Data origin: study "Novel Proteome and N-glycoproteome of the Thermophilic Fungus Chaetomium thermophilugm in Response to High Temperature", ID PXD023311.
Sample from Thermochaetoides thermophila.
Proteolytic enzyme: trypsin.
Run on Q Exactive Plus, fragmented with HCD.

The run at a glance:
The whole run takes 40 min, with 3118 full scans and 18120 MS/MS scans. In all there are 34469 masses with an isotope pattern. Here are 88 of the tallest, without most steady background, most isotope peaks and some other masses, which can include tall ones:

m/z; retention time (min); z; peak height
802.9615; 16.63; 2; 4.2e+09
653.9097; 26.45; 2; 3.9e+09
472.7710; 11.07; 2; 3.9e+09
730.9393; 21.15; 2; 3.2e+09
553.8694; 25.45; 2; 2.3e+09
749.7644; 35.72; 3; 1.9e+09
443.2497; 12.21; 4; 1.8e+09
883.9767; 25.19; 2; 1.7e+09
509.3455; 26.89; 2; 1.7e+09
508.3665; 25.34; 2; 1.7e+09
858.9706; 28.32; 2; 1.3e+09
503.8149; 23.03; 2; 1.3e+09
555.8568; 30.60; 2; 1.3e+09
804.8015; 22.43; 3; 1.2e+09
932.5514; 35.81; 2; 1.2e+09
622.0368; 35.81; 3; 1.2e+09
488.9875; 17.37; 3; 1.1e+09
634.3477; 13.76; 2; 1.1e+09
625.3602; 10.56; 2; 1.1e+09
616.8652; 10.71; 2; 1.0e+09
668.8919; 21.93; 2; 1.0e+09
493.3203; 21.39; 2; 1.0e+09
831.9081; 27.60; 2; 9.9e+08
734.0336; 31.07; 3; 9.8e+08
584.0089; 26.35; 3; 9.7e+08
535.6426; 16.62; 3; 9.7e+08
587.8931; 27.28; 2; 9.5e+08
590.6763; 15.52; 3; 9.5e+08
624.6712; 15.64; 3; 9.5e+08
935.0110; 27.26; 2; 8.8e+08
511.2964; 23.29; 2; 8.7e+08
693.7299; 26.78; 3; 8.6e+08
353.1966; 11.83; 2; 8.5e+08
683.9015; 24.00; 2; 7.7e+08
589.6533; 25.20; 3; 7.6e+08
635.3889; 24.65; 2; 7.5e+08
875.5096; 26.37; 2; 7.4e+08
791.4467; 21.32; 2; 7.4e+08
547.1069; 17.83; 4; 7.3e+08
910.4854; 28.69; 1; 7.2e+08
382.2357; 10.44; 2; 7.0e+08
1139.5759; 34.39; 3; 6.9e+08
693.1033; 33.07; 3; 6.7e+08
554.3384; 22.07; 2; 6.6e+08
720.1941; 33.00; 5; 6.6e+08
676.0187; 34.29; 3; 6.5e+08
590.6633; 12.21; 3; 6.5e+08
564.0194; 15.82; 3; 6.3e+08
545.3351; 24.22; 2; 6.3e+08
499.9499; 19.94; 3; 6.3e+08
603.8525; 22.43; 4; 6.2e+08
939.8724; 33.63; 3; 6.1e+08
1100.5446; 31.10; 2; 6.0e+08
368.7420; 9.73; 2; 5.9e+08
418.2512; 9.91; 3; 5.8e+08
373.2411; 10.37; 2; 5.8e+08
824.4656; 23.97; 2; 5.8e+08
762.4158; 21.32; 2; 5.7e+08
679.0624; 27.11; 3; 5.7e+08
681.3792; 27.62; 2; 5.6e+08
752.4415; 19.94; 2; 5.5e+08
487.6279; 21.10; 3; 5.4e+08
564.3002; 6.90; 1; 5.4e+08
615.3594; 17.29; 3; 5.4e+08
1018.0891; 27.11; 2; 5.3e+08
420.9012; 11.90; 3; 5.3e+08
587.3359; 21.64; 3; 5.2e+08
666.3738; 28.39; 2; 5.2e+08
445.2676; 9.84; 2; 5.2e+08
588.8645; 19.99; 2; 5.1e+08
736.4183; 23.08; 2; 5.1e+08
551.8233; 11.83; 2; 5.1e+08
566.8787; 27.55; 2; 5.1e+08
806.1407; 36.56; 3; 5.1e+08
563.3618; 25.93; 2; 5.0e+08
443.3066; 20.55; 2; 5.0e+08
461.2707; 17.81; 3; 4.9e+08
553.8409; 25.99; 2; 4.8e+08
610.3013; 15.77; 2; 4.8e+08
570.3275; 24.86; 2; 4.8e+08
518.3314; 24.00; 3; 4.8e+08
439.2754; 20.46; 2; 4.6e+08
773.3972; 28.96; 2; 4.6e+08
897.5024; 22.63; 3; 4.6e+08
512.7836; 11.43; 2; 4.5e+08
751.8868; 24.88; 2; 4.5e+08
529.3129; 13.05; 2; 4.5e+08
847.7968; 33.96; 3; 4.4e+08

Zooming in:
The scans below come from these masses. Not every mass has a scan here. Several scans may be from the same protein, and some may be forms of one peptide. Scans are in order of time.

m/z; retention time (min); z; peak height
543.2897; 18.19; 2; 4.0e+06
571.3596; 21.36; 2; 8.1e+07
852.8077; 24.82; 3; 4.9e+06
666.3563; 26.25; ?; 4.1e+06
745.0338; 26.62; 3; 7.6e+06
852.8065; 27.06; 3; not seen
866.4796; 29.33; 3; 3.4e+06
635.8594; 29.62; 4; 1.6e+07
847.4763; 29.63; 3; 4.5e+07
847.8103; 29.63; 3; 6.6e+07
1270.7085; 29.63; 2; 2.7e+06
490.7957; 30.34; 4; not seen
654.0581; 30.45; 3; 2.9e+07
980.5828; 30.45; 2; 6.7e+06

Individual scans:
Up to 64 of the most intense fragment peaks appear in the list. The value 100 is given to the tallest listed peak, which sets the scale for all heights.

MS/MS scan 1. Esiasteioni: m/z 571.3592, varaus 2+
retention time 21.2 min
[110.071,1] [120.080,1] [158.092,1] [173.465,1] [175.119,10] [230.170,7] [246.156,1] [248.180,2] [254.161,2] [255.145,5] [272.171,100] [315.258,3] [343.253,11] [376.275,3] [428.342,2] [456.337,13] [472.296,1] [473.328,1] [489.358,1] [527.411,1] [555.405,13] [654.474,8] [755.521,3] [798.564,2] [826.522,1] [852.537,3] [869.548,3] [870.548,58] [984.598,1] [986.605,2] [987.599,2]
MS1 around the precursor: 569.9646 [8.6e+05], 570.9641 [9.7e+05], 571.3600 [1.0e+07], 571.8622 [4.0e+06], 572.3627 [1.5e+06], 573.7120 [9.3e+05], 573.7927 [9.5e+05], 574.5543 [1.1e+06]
Match: (+229.16)-LIVVTDPR (prob. 99%)
Annotated peaks: 175.119 -> y(1), 272.171 -> y(2), 343.253 -> b(1), 456.337 -> b(2), 555.405 -> b(3), 654.474 -> b(4), 755.521 -> b(5), 870.548 -> b(6), 158.092 -> y(1)-NH3, 254.161 -> y(2)-H2O, 255.145 -> y(2)-NH3, 852.537 -> b(6)-H2O, 315.258 -> a(1), 428.342 -> a(2), 527.411 -> a(3), 230.170 -> whole tag

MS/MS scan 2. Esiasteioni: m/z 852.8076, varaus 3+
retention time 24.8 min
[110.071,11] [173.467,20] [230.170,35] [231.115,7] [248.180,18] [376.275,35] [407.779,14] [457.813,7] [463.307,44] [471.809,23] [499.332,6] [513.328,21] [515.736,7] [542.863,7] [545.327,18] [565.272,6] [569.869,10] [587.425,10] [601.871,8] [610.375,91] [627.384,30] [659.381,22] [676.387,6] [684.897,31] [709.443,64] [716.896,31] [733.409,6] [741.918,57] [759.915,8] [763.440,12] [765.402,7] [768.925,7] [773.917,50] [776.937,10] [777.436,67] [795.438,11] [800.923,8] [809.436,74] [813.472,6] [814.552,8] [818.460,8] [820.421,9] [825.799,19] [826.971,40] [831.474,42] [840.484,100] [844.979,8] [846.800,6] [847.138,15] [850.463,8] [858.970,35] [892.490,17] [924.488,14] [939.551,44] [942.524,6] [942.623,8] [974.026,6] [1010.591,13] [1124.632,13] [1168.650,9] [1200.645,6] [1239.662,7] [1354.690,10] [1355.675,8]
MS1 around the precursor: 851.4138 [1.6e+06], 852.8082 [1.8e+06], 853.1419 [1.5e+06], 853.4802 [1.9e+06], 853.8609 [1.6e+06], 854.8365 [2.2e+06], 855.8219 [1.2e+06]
Match: (+229.16)-K(+229.16)VQQM(+15.99)IDDNAVMVFSK(+229.16) (prob. 99%)
Annotated peaks: 376.275 -> y(1), 463.307 -> y(2), 610.375 -> y(3), 709.443 -> y(4), 840.484 -> y(5), 939.551 -> y(6), 1010.591 -> y(7), 1124.632 -> y(8), 1239.662 -> y(9), 1354.690 -> y(10), 587.425 -> b(1), 814.552 -> b(3), 407.779 -> b(3)++, 471.809 -> b(4)++, 545.327 -> b(5)++, 601.871 -> b(6)++, 659.381 -> b(7)++, 716.896 -> b(8)++, 773.917 -> b(9)++, 809.436 -> b(10)++, 858.970 -> b(11)++, 924.488 -> b(12)++, 974.026 -> b(13)++, 765.402 -> b(9)-NH3++, 800.923 -> b(10)-NH3++, 850.463 -> b(11)-NH3++, 831.474 -> prec-CH4SO+++, 846.800 -> prec-H2O+++, 847.138 -> prec-NH3+++, 231.115 -> int VM, 230.170 -> whole tag

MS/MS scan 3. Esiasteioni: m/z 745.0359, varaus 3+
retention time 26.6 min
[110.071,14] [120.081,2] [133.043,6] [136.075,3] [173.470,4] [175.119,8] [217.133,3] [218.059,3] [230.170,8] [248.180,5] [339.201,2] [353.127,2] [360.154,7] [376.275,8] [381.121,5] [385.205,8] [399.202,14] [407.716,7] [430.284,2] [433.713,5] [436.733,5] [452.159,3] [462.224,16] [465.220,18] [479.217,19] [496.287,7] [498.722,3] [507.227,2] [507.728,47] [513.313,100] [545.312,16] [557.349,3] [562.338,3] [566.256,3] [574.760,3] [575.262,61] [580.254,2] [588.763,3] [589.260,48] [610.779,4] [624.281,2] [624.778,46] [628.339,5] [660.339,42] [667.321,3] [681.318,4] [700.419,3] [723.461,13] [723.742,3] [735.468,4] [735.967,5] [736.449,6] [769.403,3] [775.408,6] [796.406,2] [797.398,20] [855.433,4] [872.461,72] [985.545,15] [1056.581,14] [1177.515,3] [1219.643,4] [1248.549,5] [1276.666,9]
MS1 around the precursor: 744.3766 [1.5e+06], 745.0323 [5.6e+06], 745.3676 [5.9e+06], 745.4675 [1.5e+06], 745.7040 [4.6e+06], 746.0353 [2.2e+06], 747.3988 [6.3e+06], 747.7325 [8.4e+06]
Match: (+229.16)-TVDDHC(+57.02)GYALPFDPLQR (prob. 99%)
Annotated peaks: 175.119 -> y(1), 513.313 -> y(4), 628.339 -> y(5), 775.408 -> y(6), 872.461 -> y(7), 436.733 -> y(7)++, 985.545 -> y(8), 1056.581 -> y(9), 1219.643 -> y(10), 1276.666 -> y(11), 430.284 -> b(2), 545.312 -> b(3), 660.339 -> b(4), 797.398 -> b(5), 399.202 -> b(5)++, 479.217 -> b(6)++, 507.728 -> b(7)++, 1177.515 -> b(8), 589.260 -> b(8)++, 1248.549 -> b(9), 624.778 -> b(9)++, 681.318 -> b(10)++, 496.287 -> y(4)-NH3, 855.433 -> y(7)-NH3, 498.722 -> b(7)-H2O++, 580.254 -> b(8)-H2O++, 769.403 -> a(5), 218.059 -> int C(+57.02)G, 339.201 -> int PLQ, 360.154 -> int PFD, 381.121 -> int C(+57.02)GY, 452.159 -> int C(+57.02)GYA, 110.071 -> immonium H, 120.081 -> immonium F, 133.043 -> immonium C(cam), 136.075 -> immonium Y, 230.170 -> whole tag

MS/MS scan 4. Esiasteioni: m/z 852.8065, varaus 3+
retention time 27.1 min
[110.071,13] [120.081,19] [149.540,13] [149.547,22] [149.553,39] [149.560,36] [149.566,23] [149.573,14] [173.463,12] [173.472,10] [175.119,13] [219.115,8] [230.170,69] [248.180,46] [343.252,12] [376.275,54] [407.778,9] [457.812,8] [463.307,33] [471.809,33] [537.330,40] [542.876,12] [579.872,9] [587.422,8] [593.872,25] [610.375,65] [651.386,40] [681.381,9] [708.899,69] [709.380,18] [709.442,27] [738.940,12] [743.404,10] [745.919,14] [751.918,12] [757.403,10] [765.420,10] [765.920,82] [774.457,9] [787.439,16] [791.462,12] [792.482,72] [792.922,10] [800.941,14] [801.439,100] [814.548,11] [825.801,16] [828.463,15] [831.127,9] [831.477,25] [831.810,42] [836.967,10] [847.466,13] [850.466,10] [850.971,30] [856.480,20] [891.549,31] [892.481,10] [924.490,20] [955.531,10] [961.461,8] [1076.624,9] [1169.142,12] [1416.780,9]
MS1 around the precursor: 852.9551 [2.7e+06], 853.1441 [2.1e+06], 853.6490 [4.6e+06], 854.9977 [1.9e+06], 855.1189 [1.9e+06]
Same precursor as scan 2, but 2 min later. A modification may sit on another residue here, which would move the fragments between the two sites. Recurring here: that scan's b(3), b(3)++, b(4)++, b(12)++, y(1), y(2), y(3) and y(4).
Match: (+229.16)-K(+229.16)VQQMIDDNAVM(+15.99)VFSK(+229.16) (prob. 99%)
Annotated peaks: 376.275 -> y(1), 463.307 -> y(2), 610.375 -> y(3), 709.442 -> y(4), 856.480 -> y(5), 587.422 -> b(1), 814.548 -> b(3), 407.778 -> b(3)++, 471.809 -> b(4)++, 537.330 -> b(5)++, 593.872 -> b(6)++, 651.386 -> b(7)++, 1416.780 -> b(8), 708.899 -> b(8)++, 765.920 -> b(9)++, 801.439 -> b(10)++, 850.971 -> b(11)++, 924.490 -> b(12)++, 792.482 -> y(5)-CH4SO, 891.549 -> y(6)-CH4SO, 1076.624 -> y(8)-CH4SO, 757.403 -> b(9)-NH3++, 792.922 -> b(10)-NH3++, 831.477 -> prec-CH4SO+++, 120.081 -> immonium F, 230.170 -> whole tag, 831.810 -> prec-CH4SO+++ M+1

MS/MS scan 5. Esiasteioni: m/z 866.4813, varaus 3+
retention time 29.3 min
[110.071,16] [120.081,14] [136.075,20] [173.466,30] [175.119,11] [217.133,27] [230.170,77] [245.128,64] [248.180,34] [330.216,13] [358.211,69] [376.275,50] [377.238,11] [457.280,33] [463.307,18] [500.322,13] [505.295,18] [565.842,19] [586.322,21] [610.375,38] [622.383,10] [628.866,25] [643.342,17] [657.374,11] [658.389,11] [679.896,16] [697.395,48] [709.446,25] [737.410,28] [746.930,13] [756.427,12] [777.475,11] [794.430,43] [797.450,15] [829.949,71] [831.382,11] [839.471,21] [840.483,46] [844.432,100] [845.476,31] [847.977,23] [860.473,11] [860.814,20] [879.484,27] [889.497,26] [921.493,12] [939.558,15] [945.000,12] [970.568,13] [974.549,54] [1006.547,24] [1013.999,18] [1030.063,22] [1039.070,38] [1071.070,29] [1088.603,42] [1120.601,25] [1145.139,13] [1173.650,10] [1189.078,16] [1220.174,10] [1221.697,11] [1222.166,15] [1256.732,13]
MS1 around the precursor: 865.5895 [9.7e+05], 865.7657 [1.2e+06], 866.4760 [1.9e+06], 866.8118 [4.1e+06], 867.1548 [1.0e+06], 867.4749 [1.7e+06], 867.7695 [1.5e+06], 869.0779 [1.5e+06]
Match: (+229.16)-K(+229.16)VQQM(+57.02)IDDNAVMVFSK(+229.16) (prob. 45%)
Annotated peaks: 376.275 -> y(1), 463.307 -> y(2), 610.375 -> y(3), 709.446 -> y(4), 840.483 -> y(5), 939.558 -> y(6), 565.842 -> b(5)++, 622.383 -> b(6)++, 679.896 -> b(7)++, 737.410 -> b(8)++, 794.430 -> b(9)++, 829.949 -> b(10)++, 879.484 -> b(11)++, 945.000 -> b(12)++, 860.473 -> prec-H2O+++, 860.814 -> prec-NH3+++, 120.081 -> immonium F, 230.170 -> whole tag

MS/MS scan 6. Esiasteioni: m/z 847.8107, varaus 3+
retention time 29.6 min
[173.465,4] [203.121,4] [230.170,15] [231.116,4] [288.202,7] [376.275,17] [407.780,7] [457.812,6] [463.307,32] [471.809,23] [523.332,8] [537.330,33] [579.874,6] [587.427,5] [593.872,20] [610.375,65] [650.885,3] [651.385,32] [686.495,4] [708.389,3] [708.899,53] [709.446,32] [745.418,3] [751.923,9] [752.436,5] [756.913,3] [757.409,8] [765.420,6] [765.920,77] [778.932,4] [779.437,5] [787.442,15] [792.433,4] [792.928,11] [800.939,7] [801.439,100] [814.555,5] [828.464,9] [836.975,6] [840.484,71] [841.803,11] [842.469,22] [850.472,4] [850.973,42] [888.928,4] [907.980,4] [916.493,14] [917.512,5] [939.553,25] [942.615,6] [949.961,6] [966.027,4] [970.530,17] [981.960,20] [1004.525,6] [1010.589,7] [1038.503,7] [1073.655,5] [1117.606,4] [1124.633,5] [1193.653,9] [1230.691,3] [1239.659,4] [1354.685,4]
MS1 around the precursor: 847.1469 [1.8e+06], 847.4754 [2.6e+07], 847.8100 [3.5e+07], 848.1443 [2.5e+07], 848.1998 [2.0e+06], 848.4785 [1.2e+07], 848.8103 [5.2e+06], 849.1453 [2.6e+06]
Match: (+229.16)-K(+229.16)VQQMIDDNAVMVFSK(+229.16) selected as M+1 (prob. 99%)
Annotated peaks: 376.275 -> y(1), 463.307 -> y(2), 610.375 -> y(3), 709.446 -> y(4), 840.484 -> y(5), 939.553 -> y(6), 1010.589 -> y(7), 1124.633 -> y(8), 1239.659 -> y(9), 1354.685 -> y(10), 587.427 -> b(1), 686.495 -> b(2), 814.555 -> b(3), 407.780 -> b(3)++, 942.615 -> b(4), 471.809 -> b(4)++, 1073.655 -> b(5), 537.330 -> b(5)++, 593.872 -> b(6)++, 651.385 -> b(7)++, 708.899 -> b(8)++, 765.920 -> b(9)++, 801.439 -> b(10)++, 850.973 -> b(11)++, 916.493 -> b(12)++, 966.027 -> b(13)++, 756.913 -> b(9)-H2O++, 757.409 -> b(9)-NH3++, 792.433 -> b(10)-H2O++, 792.928 -> b(10)-NH3++, 907.980 -> b(12)-NH3++, 841.803 -> prec-NH3+++, 203.121 -> int VM-CO, 231.116 -> int VM, 230.170 -> whole tag

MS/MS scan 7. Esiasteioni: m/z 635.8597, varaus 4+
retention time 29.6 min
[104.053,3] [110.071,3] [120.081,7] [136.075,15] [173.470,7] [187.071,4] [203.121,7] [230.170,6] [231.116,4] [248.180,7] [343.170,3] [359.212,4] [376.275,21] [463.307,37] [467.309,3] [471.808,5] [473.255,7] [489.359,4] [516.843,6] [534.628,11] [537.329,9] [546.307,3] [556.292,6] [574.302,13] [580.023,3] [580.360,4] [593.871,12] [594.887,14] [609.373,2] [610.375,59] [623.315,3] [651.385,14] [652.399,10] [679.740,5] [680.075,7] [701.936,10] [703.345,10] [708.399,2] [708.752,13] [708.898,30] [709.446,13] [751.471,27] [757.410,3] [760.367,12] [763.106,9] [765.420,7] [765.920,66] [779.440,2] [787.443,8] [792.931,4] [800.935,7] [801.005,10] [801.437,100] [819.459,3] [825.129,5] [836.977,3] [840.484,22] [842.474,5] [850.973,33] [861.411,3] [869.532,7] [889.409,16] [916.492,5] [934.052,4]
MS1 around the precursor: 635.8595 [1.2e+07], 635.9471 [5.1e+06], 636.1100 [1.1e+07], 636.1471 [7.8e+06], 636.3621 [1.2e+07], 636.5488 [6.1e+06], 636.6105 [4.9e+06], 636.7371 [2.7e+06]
Compared with scan 4, the neutral mass is about 15.99 Da lighter. The peaks in common include scan 4's b(8)++, b(9)++, b(10)++, b(11)++, y(1), y(2), y(3) and y(4). Shifted by that mass, divided by the ion's charge: scan 4's b(12)++ to 916.492, y(5) to 840.484.
Match: (+229.16)-K(+229.16)VQQMIDDNAVMVFSK(+229.16) (prob. 99%)
Annotated peaks: 376.275 -> y(1), 463.307 -> y(2), 610.375 -> y(3), 709.446 -> y(4), 840.484 -> y(5), 471.808 -> b(4)++, 537.329 -> b(5)++, 593.871 -> b(6)++, 651.385 -> b(7)++, 708.898 -> b(8)++, 765.920 -> b(9)++, 801.437 -> b(10)++, 850.973 -> b(11)++, 916.492 -> b(12)++, 757.410 -> b(9)-NH3++, 792.931 -> b(10)-NH3++, 203.121 -> int VM-CO, 231.116 -> int VM, 104.053 -> immonium M, 120.081 -> immonium F, 230.170 -> whole tag

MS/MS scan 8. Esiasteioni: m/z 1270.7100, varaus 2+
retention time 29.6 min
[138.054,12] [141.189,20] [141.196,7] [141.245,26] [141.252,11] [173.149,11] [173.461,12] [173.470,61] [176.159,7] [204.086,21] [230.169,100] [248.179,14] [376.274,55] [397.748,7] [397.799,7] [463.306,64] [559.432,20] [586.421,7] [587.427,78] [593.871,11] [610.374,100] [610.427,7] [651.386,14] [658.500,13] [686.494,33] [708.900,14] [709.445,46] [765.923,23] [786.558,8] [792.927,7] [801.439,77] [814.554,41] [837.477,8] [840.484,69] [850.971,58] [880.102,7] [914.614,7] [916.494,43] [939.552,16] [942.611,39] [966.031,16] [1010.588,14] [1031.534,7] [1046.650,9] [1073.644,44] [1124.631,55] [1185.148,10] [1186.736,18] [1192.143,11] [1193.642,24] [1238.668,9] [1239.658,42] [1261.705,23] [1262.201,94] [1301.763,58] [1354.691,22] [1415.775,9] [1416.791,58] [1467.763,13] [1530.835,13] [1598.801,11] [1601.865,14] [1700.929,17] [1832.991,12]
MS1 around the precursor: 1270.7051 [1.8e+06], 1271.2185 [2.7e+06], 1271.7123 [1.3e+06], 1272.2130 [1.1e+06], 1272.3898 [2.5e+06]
Same neutral mass as scan 7, in a different charge state and at about the same time. The peaks in common include that scan's b(10)++, b(11)++, b(12)++, y(1), y(2), y(3), y(4) and y(5).
Match: (+229.16)-K(+229.16)VQQMIDDNAVMVFSK(+229.16) (prob. 99%)
Annotated peaks: 376.274 -> y(1), 463.306 -> y(2), 610.374 -> y(3), 709.445 -> y(4), 840.484 -> y(5), 939.552 -> y(6), 1010.588 -> y(7), 1124.631 -> y(8), 1239.658 -> y(9), 1354.691 -> y(10), 1467.763 -> y(11), 1598.801 -> y(12), 587.427 -> b(1), 686.494 -> b(2), 814.554 -> b(3), 942.611 -> b(4), 1073.644 -> b(5), 1186.736 -> b(6), 1301.763 -> b(7), 1416.791 -> b(8), 708.900 -> b(8)++, 1530.835 -> b(9), 765.923 -> b(9)++, 1601.865 -> b(10), 801.439 -> b(10)++, 1700.929 -> b(11), 850.971 -> b(11)++, 916.494 -> b(12)++, 966.031 -> b(13)++, 792.927 -> b(10)-NH3++, 559.432 -> a(1), 658.500 -> a(2), 786.558 -> a(3), 914.614 -> a(4), 1261.705 -> prec-H2O++, 1262.201 -> prec-NH3++, 230.169 -> whole tag

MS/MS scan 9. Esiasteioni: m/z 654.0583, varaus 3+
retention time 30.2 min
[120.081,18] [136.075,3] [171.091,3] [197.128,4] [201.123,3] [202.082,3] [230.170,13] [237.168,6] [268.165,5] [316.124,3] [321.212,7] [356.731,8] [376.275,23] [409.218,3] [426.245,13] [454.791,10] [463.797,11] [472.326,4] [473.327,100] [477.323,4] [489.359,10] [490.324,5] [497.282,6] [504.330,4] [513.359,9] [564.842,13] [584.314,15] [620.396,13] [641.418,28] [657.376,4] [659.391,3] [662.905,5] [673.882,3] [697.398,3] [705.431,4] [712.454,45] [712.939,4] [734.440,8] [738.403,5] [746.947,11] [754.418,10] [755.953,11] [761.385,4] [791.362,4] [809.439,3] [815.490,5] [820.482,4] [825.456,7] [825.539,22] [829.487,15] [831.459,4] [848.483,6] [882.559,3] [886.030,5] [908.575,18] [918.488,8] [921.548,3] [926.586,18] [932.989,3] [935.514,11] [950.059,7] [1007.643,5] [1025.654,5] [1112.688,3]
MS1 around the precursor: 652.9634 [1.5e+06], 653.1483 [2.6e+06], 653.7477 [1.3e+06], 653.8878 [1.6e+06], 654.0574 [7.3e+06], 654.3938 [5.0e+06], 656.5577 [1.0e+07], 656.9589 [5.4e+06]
Match: (+229.16)-LGLQALTVSNNFPK(+229.16) (prob. 99%)
Annotated peaks: 376.275 -> y(1), 473.327 -> y(2), 237.168 -> y(2)++, 620.396 -> y(3), 734.440 -> y(4), 848.483 -> y(5), 935.514 -> y(6), 513.359 -> b(3), 641.418 -> b(4), 712.454 -> b(5), 825.539 -> b(6), 926.586 -> b(7), 1025.654 -> b(8), 1112.688 -> b(9), 831.459 -> y(5)-NH3, 918.488 -> y(6)-NH3, 908.575 -> b(7)-H2O, 1007.643 -> b(8)-H2O, 201.123 -> int TV, 202.082 -> int SN, 316.124 -> int SNN, 120.081 -> immonium F, 230.170 -> whole tag

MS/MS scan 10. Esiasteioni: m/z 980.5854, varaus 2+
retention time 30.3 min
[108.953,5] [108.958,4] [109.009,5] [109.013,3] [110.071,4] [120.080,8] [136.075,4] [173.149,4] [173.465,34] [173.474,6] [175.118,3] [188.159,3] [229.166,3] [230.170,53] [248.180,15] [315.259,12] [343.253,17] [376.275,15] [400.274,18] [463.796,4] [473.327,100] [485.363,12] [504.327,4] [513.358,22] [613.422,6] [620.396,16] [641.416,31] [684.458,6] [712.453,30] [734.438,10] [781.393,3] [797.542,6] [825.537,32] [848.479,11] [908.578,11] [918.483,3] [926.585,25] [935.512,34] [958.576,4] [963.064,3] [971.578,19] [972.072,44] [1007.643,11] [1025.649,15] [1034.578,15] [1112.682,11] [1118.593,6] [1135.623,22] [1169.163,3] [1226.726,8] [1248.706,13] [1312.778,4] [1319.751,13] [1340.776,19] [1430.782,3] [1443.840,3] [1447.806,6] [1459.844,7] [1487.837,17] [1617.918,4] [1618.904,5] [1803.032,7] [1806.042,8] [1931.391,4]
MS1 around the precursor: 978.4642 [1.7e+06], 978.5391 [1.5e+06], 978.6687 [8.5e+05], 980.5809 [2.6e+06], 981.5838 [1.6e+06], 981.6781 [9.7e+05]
Same neutral mass as scan 9, at another charge and at about the same time. Shared peaks include that scan's b(8), b(9), y(1), y(2), y(3), y(4), y(5) and y(6).
Match: (+229.16)-LGLQALTVSNNFPK(+229.16) (prob. 99%)
Annotated peaks: 376.275 -> y(1), 473.327 -> y(2), 620.396 -> y(3), 734.438 -> y(4), 848.479 -> y(5), 935.512 -> y(6), 1034.578 -> y(7), 1135.623 -> y(8), 1248.706 -> y(9), 1319.751 -> y(10), 1447.806 -> y(11), 1617.918 -> y(13), 343.253 -> b(1), 400.274 -> b(2), 513.358 -> b(3), 641.416 -> b(4), 712.453 -> b(5), 825.537 -> b(6), 926.585 -> b(7), 1025.649 -> b(8), 1112.682 -> b(9), 1226.726 -> b(10), 1340.776 -> b(11), 1487.837 -> b(12), 918.483 -> y(6)-NH3, 1118.593 -> y(8)-NH3, 1430.782 -> y(11)-NH3, 908.578 -> b(7)-H2O, 1007.643 -> b(8)-H2O, 315.259 -> a(1), 485.363 -> a(3), 613.422 -> a(4), 684.458 -> a(5), 797.542 -> a(6), 1312.778 -> a(11), 1459.844 -> a(12), 971.578 -> prec-H2O++, 972.072 -> prec-NH3++, 120.080 -> immonium F, 230.170 -> whole tag

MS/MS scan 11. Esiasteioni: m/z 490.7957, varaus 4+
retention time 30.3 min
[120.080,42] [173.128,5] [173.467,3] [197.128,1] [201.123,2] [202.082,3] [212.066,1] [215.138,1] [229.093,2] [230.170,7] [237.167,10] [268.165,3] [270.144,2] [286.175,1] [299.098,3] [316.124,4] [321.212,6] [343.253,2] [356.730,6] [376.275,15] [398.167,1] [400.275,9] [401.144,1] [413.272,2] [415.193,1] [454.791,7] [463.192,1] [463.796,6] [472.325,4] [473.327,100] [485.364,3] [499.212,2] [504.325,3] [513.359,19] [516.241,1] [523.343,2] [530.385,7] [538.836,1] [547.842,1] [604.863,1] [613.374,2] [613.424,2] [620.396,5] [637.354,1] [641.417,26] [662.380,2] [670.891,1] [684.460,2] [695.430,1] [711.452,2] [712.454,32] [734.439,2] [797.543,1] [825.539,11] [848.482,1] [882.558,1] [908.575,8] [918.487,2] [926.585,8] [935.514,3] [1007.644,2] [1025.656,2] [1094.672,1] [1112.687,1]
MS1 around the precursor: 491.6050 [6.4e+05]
Same neutral mass as scan 9, in a different charge state and at about the same time. Recurring here: that scan's b(9), y(1), y(2), y(2)++, y(3), y(4), y(5) and y(6).
Match: (+229.16)-LGLQALTVSNNFPK(+229.16) (prob. 99%)
Annotated peaks: 376.275 -> y(1), 473.327 -> y(2), 237.167 -> y(2)++, 620.396 -> y(3), 734.439 -> y(4), 848.482 -> y(5), 935.514 -> y(6), 343.253 -> b(1), 400.275 -> b(2), 513.359 -> b(3), 641.417 -> b(4), 712.454 -> b(5), 825.539 -> b(6), 926.585 -> b(7), 1025.656 -> b(8), 1112.687 -> b(9), 918.487 -> y(6)-NH3, 695.430 -> b(5)-NH3, 908.575 -> b(7)-H2O, 1007.644 -> b(8)-H2O, 1094.672 -> b(9)-H2O, 485.364 -> a(3), 613.424 -> a(4), 684.460 -> a(5), 797.543 -> a(6), 173.128 -> int TV-CO, 197.128 -> int LT-H2O, 201.123 -> int TV, 202.082 -> int SN, 215.138 -> int LT, 229.093 -> int NN, 268.165 -> int ALT-H2O, 286.175 -> int ALT, 316.124 -> int SNN, 415.193 -> int VSNN, 463.192 -> int SNNF, 120.080 -> immonium F, 230.170 -> whole tag

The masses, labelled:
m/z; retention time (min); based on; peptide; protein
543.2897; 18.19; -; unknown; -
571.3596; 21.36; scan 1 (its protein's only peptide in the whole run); (+229.16)-LIVVTDPR; RPS0 (rests on one peptide)
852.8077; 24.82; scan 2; (+229.16)-K(+229.16)VQQM(+15.99)IDDNAVMVFSK(+229.16); Glutaredoxin domain-containing protein (G0SH63)
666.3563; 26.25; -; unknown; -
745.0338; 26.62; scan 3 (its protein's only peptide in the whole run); (+229.16)-TVDDHC(+57.02)GYALPFDPLQR; Fatty acid hydroxylase domain-containing protein (G0SHH2) (rests on one peptide)
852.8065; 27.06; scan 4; (+229.16)-K(+229.16)VQQMIDDNAVM(+15.99)VFSK(+229.16); Glutaredoxin domain-containing protein (G0SH63)
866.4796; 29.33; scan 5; (+229.16)-K(+229.16)VQQM(+57.02)IDDNAVMVFSK(+229.16) (only a guess); Glutaredoxin domain-containing protein (G0SH63), if the peptide is right
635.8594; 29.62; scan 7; (+229.16)-K(+229.16)VQQMIDDNAVMVFSK(+229.16); Glutaredoxin domain-containing protein (G0SH63)
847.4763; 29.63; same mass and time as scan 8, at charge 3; (+229.16)-K(+229.16)VQQMIDDNAVMVFSK(+229.16); Glutaredoxin domain-containing protein (G0SH63)
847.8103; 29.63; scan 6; (+229.16)-K(+229.16)VQQMIDDNAVMVFSK(+229.16) selected as M+1; Glutaredoxin domain-containing protein (G0SH63)
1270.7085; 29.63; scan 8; (+229.16)-K(+229.16)VQQMIDDNAVMVFSK(+229.16); Glutaredoxin domain-containing protein (G0SH63)
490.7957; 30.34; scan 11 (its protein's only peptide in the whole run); (+229.16)-LGLQALTVSNNFPK(+229.16); Proteasome subunit beta (G0SBN3) (rests on one peptide)
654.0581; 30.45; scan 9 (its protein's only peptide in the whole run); (+229.16)-LGLQALTVSNNFPK(+229.16); Proteasome subunit beta (G0SBN3) (rests on one peptide)
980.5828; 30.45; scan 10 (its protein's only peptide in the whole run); (+229.16)-LGLQALTVSNNFPK(+229.16); Proteasome subunit beta (G0SBN3) (rests on one peptide)